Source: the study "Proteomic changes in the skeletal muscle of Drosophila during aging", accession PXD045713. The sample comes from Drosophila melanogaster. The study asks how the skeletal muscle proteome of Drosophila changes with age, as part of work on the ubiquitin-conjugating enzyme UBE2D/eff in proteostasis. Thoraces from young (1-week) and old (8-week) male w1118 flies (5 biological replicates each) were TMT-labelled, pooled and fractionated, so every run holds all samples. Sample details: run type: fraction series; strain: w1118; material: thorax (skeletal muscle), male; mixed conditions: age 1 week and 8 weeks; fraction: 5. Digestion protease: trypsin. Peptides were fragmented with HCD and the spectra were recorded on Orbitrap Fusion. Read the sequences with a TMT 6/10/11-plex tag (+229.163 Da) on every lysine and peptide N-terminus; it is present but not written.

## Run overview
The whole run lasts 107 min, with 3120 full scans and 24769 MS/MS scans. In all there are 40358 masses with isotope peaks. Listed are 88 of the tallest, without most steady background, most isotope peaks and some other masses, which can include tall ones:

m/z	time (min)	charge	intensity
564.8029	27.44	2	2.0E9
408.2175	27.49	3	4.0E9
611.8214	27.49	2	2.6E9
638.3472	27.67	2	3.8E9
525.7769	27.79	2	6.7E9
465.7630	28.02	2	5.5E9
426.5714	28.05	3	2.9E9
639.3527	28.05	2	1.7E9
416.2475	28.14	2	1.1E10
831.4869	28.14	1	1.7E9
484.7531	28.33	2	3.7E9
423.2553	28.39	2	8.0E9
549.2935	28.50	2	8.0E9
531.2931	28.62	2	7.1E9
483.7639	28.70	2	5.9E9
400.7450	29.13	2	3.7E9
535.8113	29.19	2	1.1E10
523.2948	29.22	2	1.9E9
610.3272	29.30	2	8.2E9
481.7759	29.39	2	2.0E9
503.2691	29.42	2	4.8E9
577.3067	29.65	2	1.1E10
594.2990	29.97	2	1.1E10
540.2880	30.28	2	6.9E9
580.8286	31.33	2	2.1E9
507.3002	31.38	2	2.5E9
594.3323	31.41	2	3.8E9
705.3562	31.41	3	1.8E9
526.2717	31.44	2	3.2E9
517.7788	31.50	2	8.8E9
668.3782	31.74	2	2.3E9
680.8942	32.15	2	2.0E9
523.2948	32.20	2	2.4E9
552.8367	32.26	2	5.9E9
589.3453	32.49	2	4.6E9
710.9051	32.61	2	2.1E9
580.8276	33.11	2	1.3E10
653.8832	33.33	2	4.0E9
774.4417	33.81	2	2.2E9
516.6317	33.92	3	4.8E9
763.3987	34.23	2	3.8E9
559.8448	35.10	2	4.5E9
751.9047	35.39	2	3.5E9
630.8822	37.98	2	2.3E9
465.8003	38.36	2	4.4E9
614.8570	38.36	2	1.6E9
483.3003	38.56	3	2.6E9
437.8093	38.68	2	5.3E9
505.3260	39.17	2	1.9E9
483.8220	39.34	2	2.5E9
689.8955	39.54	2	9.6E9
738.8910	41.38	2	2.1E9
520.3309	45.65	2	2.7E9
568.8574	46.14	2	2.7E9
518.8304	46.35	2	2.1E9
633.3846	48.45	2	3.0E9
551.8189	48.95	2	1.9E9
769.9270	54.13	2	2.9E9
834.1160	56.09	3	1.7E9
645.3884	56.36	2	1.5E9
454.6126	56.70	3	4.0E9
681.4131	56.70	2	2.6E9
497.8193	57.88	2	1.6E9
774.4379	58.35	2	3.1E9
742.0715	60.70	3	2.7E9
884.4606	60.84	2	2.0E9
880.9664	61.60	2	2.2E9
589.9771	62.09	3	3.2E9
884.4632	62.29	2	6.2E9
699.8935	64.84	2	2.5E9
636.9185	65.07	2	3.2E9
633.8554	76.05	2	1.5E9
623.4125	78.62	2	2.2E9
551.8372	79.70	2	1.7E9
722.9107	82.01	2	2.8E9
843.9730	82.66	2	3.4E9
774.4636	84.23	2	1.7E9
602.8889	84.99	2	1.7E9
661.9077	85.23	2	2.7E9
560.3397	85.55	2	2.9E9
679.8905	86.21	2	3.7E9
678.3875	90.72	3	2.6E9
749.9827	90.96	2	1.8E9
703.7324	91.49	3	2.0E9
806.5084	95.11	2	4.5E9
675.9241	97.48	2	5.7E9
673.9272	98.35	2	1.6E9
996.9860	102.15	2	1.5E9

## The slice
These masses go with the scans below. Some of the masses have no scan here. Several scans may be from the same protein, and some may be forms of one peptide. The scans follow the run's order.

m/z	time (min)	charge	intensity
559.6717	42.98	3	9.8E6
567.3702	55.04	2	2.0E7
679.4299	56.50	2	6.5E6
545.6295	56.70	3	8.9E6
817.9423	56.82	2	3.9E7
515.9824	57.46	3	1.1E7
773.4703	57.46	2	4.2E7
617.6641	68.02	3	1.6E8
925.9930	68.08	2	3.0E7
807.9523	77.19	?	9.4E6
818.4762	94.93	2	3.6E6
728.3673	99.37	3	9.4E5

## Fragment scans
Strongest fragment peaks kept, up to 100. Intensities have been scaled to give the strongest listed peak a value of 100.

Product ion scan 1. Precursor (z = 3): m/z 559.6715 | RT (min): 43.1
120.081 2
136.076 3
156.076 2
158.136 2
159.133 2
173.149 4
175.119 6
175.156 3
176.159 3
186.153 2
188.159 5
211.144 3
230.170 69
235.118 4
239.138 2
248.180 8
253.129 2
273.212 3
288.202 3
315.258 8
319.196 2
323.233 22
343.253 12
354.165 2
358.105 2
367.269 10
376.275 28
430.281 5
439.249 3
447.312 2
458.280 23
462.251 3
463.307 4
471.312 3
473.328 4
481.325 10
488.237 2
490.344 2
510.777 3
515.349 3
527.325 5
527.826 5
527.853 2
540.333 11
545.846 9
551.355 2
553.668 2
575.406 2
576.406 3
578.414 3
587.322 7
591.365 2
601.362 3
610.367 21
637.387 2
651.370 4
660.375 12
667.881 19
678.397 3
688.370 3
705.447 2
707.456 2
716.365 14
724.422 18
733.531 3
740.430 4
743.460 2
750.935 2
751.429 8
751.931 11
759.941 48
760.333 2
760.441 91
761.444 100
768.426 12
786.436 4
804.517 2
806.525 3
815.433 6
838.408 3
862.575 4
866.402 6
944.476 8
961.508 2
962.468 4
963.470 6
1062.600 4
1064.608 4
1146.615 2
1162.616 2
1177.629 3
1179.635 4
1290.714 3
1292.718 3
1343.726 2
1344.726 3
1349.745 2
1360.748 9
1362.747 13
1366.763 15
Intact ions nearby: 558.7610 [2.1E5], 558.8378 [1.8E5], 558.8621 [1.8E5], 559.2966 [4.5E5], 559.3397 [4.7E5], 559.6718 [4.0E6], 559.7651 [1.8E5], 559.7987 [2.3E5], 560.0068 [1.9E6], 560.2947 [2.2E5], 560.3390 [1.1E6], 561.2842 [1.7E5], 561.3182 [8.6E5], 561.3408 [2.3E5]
Assignments: 376.275 is y1 | 733.531 is y2 | 367.269 is y2 2+ | 862.575 is y3 | 481.325 is y4 2+ | 545.846 is y5 2+ | 610.367 is y6 2+ | 667.881 is y7 2+ | 343.253 is b1 | 458.280 is b2 | 587.322 is b3 | 716.365 is b4 | 815.433 is b5 | 944.476 is b6 | 651.370 is b7 2+ | 601.362 is y6-H2O 2+ | 315.258 is a1 | 430.281 is a2 | 688.370 is a4 | 553.668 is parent-H2O 3+ | 230.170 is whole tag
Likeliest peptide: LDEEVEKK (0.99)
From: Dynein heavy chain, cytoplasmic (Dhc64C, P37276)

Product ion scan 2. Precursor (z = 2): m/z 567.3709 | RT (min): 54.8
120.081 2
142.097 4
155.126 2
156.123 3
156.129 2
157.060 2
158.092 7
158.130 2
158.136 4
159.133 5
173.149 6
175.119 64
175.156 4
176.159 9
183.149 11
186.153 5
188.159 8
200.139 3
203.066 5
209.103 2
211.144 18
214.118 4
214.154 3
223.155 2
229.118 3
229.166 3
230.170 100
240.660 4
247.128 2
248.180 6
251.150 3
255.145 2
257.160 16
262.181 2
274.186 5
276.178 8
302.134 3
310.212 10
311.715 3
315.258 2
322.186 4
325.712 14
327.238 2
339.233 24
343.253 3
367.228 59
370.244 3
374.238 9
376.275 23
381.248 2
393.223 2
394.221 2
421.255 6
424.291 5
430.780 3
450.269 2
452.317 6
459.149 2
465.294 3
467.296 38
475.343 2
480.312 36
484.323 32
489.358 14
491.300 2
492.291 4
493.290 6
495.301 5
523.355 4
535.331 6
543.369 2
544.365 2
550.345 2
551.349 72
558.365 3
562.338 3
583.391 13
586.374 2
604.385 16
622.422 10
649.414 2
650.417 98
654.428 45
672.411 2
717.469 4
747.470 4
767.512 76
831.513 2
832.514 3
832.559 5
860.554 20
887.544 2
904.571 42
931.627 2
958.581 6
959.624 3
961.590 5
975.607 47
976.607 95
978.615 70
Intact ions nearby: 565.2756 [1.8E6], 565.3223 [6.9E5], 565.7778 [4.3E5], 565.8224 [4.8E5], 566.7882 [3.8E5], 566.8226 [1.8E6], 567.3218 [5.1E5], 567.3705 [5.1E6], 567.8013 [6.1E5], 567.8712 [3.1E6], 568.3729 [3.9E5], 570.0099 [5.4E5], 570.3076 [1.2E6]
Assignments: 175.119 is y1 | 274.186 is y2 | 484.323 is y4 | 583.391 is y5 | 654.428 is y6 | 767.512 is y7 | 367.228 is b1 | 480.312 is b2 | 551.349 is b3 | 650.417 is b4 | 325.712 is b4 2+ | 747.470 is b5 | 374.238 is b5 2+ | 860.554 is b6 | 430.780 is b6 2+ | 959.624 is b7 | 158.092 is y1-NH3 | 257.160 is y2-NH3 | 370.244 is y3-NH3 | 467.296 is y4-NH3 | 339.233 is a1 | 452.317 is a2 | 523.355 is a3 | 622.422 is a4 | 832.559 is a6 | 931.627 is a7 | 558.365 is parent-H2O 2+ | 183.149 is int PL-CO | 211.144 is int PL | 310.212 is int VPL | 381.248 is int LAVP | 230.170 is whole tag
Likeliest peptide: HLAVPLVR (0.99)
From: Proteasome subunit beta type-4 (Prosbeta7, Q9VNA5)

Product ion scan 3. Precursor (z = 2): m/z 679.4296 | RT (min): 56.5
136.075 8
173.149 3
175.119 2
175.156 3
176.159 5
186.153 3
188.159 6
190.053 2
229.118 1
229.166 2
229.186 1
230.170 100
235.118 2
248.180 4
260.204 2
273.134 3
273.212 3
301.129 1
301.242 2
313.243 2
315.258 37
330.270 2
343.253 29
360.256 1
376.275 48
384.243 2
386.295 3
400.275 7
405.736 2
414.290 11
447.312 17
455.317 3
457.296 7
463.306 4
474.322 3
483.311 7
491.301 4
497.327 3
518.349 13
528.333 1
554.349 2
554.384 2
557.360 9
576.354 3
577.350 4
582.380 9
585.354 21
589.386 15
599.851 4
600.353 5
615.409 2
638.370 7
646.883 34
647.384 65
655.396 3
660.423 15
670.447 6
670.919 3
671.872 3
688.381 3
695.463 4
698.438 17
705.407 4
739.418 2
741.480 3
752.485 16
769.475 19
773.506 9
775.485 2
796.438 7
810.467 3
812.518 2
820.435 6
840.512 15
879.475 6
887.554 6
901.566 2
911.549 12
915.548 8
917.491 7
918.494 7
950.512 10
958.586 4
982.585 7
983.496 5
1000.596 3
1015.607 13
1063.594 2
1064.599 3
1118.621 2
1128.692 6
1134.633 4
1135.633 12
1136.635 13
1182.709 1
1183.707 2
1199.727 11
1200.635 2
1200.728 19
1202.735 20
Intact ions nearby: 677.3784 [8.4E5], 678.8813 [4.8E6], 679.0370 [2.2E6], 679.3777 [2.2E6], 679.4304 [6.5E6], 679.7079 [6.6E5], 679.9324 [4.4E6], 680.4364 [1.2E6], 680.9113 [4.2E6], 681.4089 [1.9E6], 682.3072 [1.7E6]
Assignments: 376.275 is y1 | 447.312 is y2 | 518.349 is y3 | 589.386 is y4 | 660.423 is y5 | 773.506 is y6 | 901.566 is y7 | 958.586 is y8 | 1015.607 is y9 | 343.253 is b1 | 400.275 is b2 | 457.296 is b3 | 585.354 is b4 | 698.438 is b5 | 769.475 is b6 | 840.512 is b7 | 911.549 is b8 | 982.585 is b9 | 315.258 is a1 | 557.360 is a4 | 670.447 is a5 | 741.480 is a6 | 812.518 is a7 | 670.919 is parent-NH3 2+ | 230.170 is whole tag
Likeliest peptide: LGGQLAAAAK (0.99)
From: Octopamine receptor beta-2R (Octbeta2R, E1JIJ4)

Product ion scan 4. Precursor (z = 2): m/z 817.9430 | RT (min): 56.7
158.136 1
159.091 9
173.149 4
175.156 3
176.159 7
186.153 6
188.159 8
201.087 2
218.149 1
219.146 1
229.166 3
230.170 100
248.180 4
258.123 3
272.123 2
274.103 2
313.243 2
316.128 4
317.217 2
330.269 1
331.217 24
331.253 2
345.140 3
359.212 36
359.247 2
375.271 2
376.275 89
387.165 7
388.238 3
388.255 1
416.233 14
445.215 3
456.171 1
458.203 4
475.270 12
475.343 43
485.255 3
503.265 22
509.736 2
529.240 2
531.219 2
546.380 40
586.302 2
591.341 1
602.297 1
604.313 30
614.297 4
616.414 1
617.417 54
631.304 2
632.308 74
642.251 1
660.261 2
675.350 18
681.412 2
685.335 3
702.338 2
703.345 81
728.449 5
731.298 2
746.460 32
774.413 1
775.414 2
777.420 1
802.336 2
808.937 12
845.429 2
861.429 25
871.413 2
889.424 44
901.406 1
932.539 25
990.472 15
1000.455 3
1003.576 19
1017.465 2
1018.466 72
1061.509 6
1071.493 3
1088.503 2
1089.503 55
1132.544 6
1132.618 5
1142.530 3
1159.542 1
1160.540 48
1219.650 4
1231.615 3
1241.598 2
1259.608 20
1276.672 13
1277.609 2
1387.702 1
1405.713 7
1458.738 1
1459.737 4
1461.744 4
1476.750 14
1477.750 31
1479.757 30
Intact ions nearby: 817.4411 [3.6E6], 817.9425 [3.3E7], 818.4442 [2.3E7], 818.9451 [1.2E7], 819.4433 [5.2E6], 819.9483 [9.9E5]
Assignments: 376.275 is y1 | 475.343 is y2 | 546.380 is y3 | 617.417 is y4 | 746.460 is y5 | 932.539 is y6 | 1003.576 is y7 | 1132.618 is y8 | 1219.650 is y9 | 1276.672 is y10 | 359.212 is b1 | 416.233 is b2 | 503.265 is b3 | 632.308 is b4 | 703.345 is b5 | 889.424 is b6 | 1018.466 is b7 | 1089.503 is b8 | 1160.540 is b9 | 1259.608 is b10 | 359.247 is y1-NH3 | 728.449 is y5-H2O | 485.255 is b3-H2O | 614.297 is b4-H2O | 685.335 is b5-H2O | 871.413 is b6-H2O | 1000.455 is b7-H2O | 1071.493 is b8-H2O | 1142.530 is b9-H2O | 1241.598 is b10-H2O | 331.217 is a1 | 388.238 is a2 | 475.270 is a3 | 604.313 is a4 | 675.350 is a5 | 861.429 is a6 | 990.472 is a7 | 1061.509 is a8 | 1132.544 is a9 | 1231.615 is a10 | 808.937 is parent-H2O 2+ | 201.087 is int EA | 258.123 is int AW | 272.123 is int EAA | 274.103 is int GSE | 316.128 is int WE | 345.140 is int GSEA | 387.165 is int EAW | 458.203 is int AWEA | 159.091 is W immonium | 230.170 is whole tag
Likeliest peptide: EGSEAWEAAVK (0.99)
From: Dynein heavy chain, cytoplasmic (Dhc64C, P37276)

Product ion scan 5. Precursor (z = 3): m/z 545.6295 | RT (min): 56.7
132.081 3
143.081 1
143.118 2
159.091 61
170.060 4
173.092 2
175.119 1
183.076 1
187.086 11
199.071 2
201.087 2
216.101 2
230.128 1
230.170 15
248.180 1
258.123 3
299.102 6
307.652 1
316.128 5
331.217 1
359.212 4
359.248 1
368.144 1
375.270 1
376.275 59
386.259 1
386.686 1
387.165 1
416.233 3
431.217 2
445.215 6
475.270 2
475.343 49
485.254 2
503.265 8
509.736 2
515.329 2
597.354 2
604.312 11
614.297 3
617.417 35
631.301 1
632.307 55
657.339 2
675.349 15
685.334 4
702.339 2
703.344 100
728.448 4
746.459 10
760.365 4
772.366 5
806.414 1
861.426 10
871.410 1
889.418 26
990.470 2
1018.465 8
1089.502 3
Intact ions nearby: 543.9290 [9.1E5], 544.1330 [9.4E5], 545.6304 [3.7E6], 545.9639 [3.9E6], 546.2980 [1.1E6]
Same neutral mass as scan 4, at another charge and at about the same time. Shared peaks include that scan's b5, b6, b7, b8, y1, y2, y4 and y5.
Assignments: 376.275 is y1 | 475.343 is y2 | 617.417 is y4 | 746.459 is y5 | 359.212 is b1 | 416.233 is b2 | 503.265 is b3 | 632.307 is b4 | 703.344 is b5 | 889.418 is b6 | 1018.465 is b7 | 1089.502 is b8 | 359.248 is y1-NH3 | 728.448 is y5-H2O | 485.254 is b3-H2O | 614.297 is b4-H2O | 685.334 is b5-H2O | 871.410 is b6-H2O | 331.217 is a1 | 475.270 is a3 | 604.312 is a4 | 675.349 is a5 | 861.426 is a6 | 990.470 is a7 | 143.081 is int AA | 173.092 is int EA-CO | 183.076 is int EA-H2O | 201.087 is int EA | 230.128 is int AW-CO | 258.123 is int AW | 316.128 is int WE | 387.165 is int EAW | 159.091 is W immonium | 230.170 is whole tag
Likeliest peptide: EGSEAWEAAVK (0.99)
From: Dynein heavy chain, cytoplasmic (Dhc64C, P37276)

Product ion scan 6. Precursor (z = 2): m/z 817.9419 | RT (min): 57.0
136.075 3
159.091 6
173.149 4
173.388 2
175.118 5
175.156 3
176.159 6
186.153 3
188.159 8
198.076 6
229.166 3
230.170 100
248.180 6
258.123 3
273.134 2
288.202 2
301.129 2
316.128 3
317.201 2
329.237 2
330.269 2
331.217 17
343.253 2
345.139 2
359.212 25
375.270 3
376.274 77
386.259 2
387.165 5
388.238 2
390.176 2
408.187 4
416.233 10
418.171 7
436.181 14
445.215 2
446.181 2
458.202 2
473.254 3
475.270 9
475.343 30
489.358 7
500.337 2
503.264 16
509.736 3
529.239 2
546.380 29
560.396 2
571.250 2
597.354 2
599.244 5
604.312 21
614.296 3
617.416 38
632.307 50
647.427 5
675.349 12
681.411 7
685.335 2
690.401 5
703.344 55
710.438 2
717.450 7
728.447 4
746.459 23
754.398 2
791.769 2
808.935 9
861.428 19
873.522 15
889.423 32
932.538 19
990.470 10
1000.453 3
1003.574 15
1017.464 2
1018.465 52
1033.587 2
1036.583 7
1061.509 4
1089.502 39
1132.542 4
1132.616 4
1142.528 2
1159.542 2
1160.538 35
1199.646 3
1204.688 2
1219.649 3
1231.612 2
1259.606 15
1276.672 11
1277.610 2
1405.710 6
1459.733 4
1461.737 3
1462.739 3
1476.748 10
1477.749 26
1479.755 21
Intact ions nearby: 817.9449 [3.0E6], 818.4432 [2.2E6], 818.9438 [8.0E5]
Same precursor as scan 4 and at about the same time. The peaks in common include scan 4's y3, y4, y5, y6, y7, y8, y9 and y10.
Assignments: 376.274 is y1 | 475.343 is y2 | 546.380 is y3 | 617.416 is y4 | 746.459 is y5 | 932.538 is y6 | 1003.574 is y7 | 1132.616 is y8 | 1219.649 is y9 | 1276.672 is y10 | 359.212 is b1 | 416.233 is b2 | 503.264 is b3 | 632.307 is b4 | 703.344 is b5 | 889.423 is b6 | 1018.465 is b7 | 1089.502 is b8 | 1160.538 is b9 | 1259.606 is b10 | 728.447 is y5-H2O | 614.296 is b4-H2O | 685.335 is b5-H2O | 1000.453 is b7-H2O | 1142.528 is b9-H2O | 331.217 is a1 | 388.238 is a2 | 475.270 is a3 | 604.312 is a4 | 675.349 is a5 | 861.428 is a6 | 990.470 is a7 | 1061.509 is a8 | 1132.542 is a9 | 1231.612 is a10 | 808.935 is parent-H2O 2+ | 258.123 is int AW | 316.128 is int WE | 345.139 is int GSEA | 387.165 is int EAW | 458.202 is int AWEA | 159.091 is W immonium | 230.170 is whole tag
Likeliest peptide: EGSEAWEAAVK (0.99)
From: Dynein heavy chain, cytoplasmic (Dhc64C, P37276)

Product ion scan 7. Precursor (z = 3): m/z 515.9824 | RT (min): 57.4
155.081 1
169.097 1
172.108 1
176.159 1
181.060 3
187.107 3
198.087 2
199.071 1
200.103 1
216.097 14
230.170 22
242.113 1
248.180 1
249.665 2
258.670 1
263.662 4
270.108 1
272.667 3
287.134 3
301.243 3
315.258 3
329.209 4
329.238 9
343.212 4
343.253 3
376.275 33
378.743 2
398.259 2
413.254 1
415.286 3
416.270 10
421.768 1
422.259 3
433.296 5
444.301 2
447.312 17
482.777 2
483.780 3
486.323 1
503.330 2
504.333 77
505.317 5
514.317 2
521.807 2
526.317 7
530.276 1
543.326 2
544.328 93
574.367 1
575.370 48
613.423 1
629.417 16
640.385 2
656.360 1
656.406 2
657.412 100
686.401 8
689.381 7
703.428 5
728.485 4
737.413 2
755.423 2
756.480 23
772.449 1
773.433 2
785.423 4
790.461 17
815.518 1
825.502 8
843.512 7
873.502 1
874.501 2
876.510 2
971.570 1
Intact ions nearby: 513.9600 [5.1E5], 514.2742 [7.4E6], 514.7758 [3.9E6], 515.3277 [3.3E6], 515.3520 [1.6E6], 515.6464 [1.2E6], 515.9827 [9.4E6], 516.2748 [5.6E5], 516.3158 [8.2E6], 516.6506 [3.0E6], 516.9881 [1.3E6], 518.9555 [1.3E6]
Assignments: 376.275 is y1 | 447.312 is y2 | 504.333 is y3 | 575.370 is y4 | 703.428 is y5 | 790.461 is y6 | 329.238 is b1 | 416.270 is b2 | 544.328 is b3 | 657.412 is b4 | 756.480 is b5 | 843.512 is b6 | 971.570 is b7 | 486.323 is y3-H2O | 686.401 is y5-NH3 | 772.449 is y6-H2O | 773.433 is y6-NH3 | 398.259 is b2-H2O | 526.317 is b3-H2O | 640.385 is b4-NH3 | 825.502 is b6-H2O | 301.243 is a1 | 629.417 is a4 | 728.485 is a5 | 815.518 is a6 | 169.097 is int VS-H2O | 172.108 is int QA-CO | 187.107 is int VS | 198.087 is int SQ-H2O | 200.103 is int QA | 216.097 is int SQ | 287.134 is int SQA | 230.170 is whole tag
Likeliest peptide: VSQLVSQAGAK (0.99)
From: Dynein heavy chain, cytoplasmic (Dhc64C, P37276)

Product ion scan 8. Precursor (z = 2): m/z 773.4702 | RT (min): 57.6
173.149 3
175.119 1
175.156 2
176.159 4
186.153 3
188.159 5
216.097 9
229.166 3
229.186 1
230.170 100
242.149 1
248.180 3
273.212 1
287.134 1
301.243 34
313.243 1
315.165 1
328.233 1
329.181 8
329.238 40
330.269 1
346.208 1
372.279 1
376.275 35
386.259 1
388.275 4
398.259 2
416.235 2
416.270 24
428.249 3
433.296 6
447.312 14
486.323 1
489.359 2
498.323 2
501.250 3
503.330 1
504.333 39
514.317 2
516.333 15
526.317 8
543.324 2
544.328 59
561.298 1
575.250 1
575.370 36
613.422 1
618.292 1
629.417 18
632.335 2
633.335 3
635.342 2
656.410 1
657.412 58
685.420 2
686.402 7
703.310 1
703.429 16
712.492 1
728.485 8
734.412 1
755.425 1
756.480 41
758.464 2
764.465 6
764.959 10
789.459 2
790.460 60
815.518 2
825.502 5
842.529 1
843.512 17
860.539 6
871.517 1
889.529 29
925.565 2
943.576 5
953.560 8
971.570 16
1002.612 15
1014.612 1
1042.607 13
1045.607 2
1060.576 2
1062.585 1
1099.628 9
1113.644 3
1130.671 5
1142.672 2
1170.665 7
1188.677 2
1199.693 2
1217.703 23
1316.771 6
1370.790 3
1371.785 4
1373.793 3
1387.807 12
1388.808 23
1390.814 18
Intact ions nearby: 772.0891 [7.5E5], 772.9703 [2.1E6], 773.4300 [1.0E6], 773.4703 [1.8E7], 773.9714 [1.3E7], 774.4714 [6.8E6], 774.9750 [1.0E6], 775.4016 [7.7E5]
The same neutral mass as scan 7, at another charge and at about the same time. Shared peaks include that scan's b6, b7, y1, y2, y3, y4, y5 and y6.
Assignments: 376.275 is y1 | 447.312 is y2 | 504.333 is y3 | 575.370 is y4 | 703.429 is y5 | 790.460 is y6 | 889.529 is y7 | 1002.612 is y8 | 1130.671 is y9 | 1217.703 is y10 | 329.238 is b1 | 416.270 is b2 | 544.328 is b3 | 657.412 is b4 | 756.480 is b5 | 843.512 is b6 | 971.570 is b7 | 1042.607 is b8 | 1099.628 is b9 | 1170.665 is b10 | 486.323 is y3-H2O | 686.402 is y5-NH3 | 871.517 is y7-H2O | 1113.644 is y9-NH3 | 1199.693 is y10-H2O | 398.259 is b2-H2O | 526.317 is b3-H2O | 825.502 is b6-H2O | 953.560 is b7-H2O | 301.243 is a1 | 388.275 is a2 | 516.333 is a3 | 629.417 is a4 | 728.485 is a5 | 815.518 is a6 | 943.576 is a7 | 1014.612 is a8 | 1142.672 is a10 | 764.465 is parent-H2O 2+ | 764.959 is parent-NH3 2+ | 216.097 is int SQ | 242.149 is int QL | 287.134 is int SQA | 315.165 is int VSQ | 329.181 is int SQL | 428.249 is int SQLV | 230.170 is whole tag
Likeliest peptide: VSQLVSQAGAK (0.99)
From: Dynein heavy chain, cytoplasmic (Dhc64C, P37276)

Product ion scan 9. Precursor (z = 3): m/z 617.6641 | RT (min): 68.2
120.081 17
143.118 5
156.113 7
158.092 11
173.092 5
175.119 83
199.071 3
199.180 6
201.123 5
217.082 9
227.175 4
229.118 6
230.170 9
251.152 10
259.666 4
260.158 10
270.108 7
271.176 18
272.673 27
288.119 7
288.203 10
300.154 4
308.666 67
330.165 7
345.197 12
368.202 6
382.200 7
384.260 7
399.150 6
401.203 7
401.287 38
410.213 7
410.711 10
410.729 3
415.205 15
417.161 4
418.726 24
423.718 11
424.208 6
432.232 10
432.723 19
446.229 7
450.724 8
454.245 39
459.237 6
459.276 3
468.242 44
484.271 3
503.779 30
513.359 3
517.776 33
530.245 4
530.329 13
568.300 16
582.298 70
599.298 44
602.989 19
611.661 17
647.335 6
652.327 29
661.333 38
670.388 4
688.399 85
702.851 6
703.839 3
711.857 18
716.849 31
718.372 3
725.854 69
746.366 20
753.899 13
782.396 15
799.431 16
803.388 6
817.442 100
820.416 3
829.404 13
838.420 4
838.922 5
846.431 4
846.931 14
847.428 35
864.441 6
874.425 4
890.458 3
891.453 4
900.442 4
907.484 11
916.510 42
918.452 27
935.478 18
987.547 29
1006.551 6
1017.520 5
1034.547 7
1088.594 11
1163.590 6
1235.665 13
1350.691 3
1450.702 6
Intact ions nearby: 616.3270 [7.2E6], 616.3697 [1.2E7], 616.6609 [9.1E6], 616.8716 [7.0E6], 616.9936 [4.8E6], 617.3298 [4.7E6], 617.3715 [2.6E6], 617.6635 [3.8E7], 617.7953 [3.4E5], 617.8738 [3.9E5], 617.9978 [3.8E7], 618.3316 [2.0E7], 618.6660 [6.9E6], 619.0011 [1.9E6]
Assignments: 175.119 is y1 | 288.203 is y2 | 401.287 is y3 | 530.329 is y4 | 688.399 is y6 | 817.442 is y7 | 916.510 is y8 | 987.547 is y9 | 1088.594 is y10 | 1235.665 is y11 | 1350.691 is y12 | 753.899 is y13 2+ | 345.197 is b1 | 251.152 is b2 2+ | 308.666 is b3 2+ | 382.200 is b4 2+ | 864.441 is b5 | 432.723 is b5 2+ | 935.478 is b6 | 468.242 is b6 2+ | 1034.547 is b7 | 517.776 is b7 2+ | 1163.590 is b8 | 582.298 is b8 2+ | 661.333 is b10 2+ | 1450.702 is b11 | 725.854 is b11 2+ | 782.396 is b12 2+ | 158.092 is y1-NH3 | 271.176 is y2-NH3 | 384.260 is y3-NH3 | 670.388 is y6-H2O | 799.431 is y7-H2O | 484.271 is b2-NH3 | 599.298 is b3-NH3 | 300.154 is b3-NH3 2+ | 746.366 is b4-NH3 | 846.431 is b5-H2O | 423.718 is b5-H2O 2+ | 424.208 is b5-NH3 2+ | 918.452 is b6-NH3 | 459.237 is b6-H2O 2+ | 1017.520 is b7-NH3 | 652.327 is b10-H2O 2+ | 716.849 is b11-H2O 2+ | 907.484 is a6 | 1006.551 is a7 | 611.661 is parent-H2O 3+ | 173.092 is int TA | 199.071 is int SE-H2O | 199.180 is int LI-CO | 201.123 is int VE-CO | 217.082 is int SE | 227.175 is int LI | 229.118 is int VE | 270.108 is int EAS-H2O | 288.119 is int EAS | 330.165 is int SEL | 401.203 is int TAVE | 417.161 is int EASE | 120.081 is F immonium | 230.170 is whole tag
Likeliest peptide: DRDFTAVEASELIR (0.99)
From: Proteasome subunit beta type-4 (Prosbeta7, Q9VNA5)

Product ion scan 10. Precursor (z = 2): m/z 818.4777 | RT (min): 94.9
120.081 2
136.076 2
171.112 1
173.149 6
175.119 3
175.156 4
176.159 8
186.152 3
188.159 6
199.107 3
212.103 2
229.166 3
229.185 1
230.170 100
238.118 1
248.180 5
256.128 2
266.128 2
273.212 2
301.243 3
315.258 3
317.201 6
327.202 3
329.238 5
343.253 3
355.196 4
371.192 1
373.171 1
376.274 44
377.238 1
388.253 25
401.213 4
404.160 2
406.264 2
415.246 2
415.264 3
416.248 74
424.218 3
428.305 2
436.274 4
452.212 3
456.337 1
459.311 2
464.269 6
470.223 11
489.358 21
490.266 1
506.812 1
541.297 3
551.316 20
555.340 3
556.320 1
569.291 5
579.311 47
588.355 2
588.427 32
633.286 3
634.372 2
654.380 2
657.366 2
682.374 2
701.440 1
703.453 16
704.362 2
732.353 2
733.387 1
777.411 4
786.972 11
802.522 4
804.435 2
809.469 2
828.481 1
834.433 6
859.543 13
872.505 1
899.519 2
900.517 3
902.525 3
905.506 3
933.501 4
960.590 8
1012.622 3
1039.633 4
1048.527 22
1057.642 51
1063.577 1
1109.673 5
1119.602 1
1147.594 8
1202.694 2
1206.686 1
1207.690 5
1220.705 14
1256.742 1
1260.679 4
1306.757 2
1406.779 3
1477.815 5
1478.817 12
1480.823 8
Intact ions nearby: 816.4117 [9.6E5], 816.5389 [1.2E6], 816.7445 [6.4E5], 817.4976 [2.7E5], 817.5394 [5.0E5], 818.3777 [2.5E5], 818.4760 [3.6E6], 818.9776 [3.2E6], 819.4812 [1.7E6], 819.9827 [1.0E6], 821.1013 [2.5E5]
Assignments: 376.274 is y1 | 489.358 is y2 | 588.427 is y3 | 703.453 is y4 | 802.522 is y5 | 859.543 is y6 | 960.590 is y7 | 1057.642 is y8 | 1220.705 is y9 | 416.248 is b1 | 579.311 is b2 | 777.411 is b4 | 834.433 is b5 | 933.501 is b6 | 1048.527 is b7 | 1147.594 is b8 | 1260.679 is b9 | 1039.633 is y8-H2O | 1202.694 is y9-H2O | 388.253 is a1 | 551.316 is a2 | 905.506 is a6 | 1119.602 is a8 | 809.469 is parent-H2O 2+ | 171.112 is int PT-CO | 199.107 is int PT | 238.118 is int PTG-H2O | 256.128 is int PTG | 355.196 is int PTGV | 371.192 is int GVDV | 373.171 is int TGVD | 470.223 is int PTGVD | 569.291 is int PTGVDV | 136.076 is Y immonium | 230.170 is whole tag
Likeliest peptide: WYPTGVDVIK (0.99)
From: DNAation factor-related protein 2, isoform B (Drep2, A8DY77)

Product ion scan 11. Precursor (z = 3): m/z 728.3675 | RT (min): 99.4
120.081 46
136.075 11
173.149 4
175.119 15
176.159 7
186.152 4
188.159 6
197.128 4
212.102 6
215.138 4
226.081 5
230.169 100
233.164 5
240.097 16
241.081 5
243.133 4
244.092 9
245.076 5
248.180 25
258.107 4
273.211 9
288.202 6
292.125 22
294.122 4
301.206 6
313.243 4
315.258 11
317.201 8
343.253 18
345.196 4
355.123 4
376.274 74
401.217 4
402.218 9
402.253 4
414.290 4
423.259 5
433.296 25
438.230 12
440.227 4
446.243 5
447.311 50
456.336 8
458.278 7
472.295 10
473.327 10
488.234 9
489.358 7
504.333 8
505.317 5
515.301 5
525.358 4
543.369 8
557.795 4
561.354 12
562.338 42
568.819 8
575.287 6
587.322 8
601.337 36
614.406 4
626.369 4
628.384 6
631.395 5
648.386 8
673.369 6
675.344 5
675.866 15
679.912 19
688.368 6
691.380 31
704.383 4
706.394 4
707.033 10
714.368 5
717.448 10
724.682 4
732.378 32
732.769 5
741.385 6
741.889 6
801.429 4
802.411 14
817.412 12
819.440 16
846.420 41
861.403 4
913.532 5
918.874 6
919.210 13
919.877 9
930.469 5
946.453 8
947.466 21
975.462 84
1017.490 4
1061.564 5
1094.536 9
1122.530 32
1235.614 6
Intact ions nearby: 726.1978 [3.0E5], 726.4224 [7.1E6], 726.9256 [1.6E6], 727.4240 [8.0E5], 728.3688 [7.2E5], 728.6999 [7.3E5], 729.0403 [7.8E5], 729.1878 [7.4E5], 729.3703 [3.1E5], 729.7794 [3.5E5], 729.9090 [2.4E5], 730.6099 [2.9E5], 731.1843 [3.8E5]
Assignments: 376.274 is y1 | 447.311 is y2 | 562.338 is y3 | 691.380 is y4 | 819.440 is y5 | 1061.564 is y7 | 343.253 is b1 | 472.295 is b2 | 601.337 is b3 | 732.378 is b4 | 846.420 is b5 | 975.462 is b6 | 1122.530 is b7 | 1235.614 is b8 | 673.369 is y4-H2O | 801.429 is y5-H2O | 802.411 is y5-NH3 | 401.217 is y5-H2O 2+ | 930.469 is y6-H2O | 714.368 is b4-H2O | 315.258 is a1 | 704.383 is a4 | 947.466 is a6 | 1094.536 is a7 | 215.138 is int LE-CO | 226.081 is int NE-H2O | 240.097 is int EQ-H2O | 243.133 is int LE | 244.092 is int NE | 245.076 is int ED | 258.107 is int EQ | 120.081 is F immonium | 230.169 is whole tag
Likeliest peptide: LEEMNEFLEQEDAK (0.99)
From: U3 small nucleolar ribonucleoprotein protein MPP10 (Dmel\CG13097, Q9VLK1)

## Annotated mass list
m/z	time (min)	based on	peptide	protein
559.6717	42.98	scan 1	LDEEVEKK	Dhc64C
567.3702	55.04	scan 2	HLAVPLVR	Prosbeta7
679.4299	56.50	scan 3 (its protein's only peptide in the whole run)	LGGQLAAAAK	Octbeta2R (rests on one peptide)
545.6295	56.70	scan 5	EGSEAWEAAVK	Dhc64C
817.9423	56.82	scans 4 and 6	EGSEAWEAAVK	Dhc64C
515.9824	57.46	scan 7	VSQLVSQAGAK	Dhc64C
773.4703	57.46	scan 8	VSQLVSQAGAK	Dhc64C
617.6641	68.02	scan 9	DRDFTAVEASELIR	Prosbeta7
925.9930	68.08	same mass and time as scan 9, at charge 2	DRDFTAVEASELIR	Prosbeta7
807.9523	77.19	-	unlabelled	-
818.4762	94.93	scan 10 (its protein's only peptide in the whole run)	WYPTGVDVIK	Drep2 (rests on one peptide)
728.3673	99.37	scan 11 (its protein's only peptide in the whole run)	LEEMNEFLEQEDAK	U3 small nucleolar ribonucleoprotein protein MPP10 (Q9VLK1) (rests on one peptide)

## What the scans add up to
- Scans 1, 4, 5, 6, 7 and 8: 3 peptides of Dynein heavy chain, cytoplasmic (Dhc64C, P37276). These scans cover residues 535-545, 897-904 and 4482-4492 of its 4639 residues.
- Scans 2 and 9: 2 peptides of Proteasome subunit beta type-4 (Prosbeta7, Q9VNA5). These scans cover residues 194-201 and 207-220 of its 268 residues.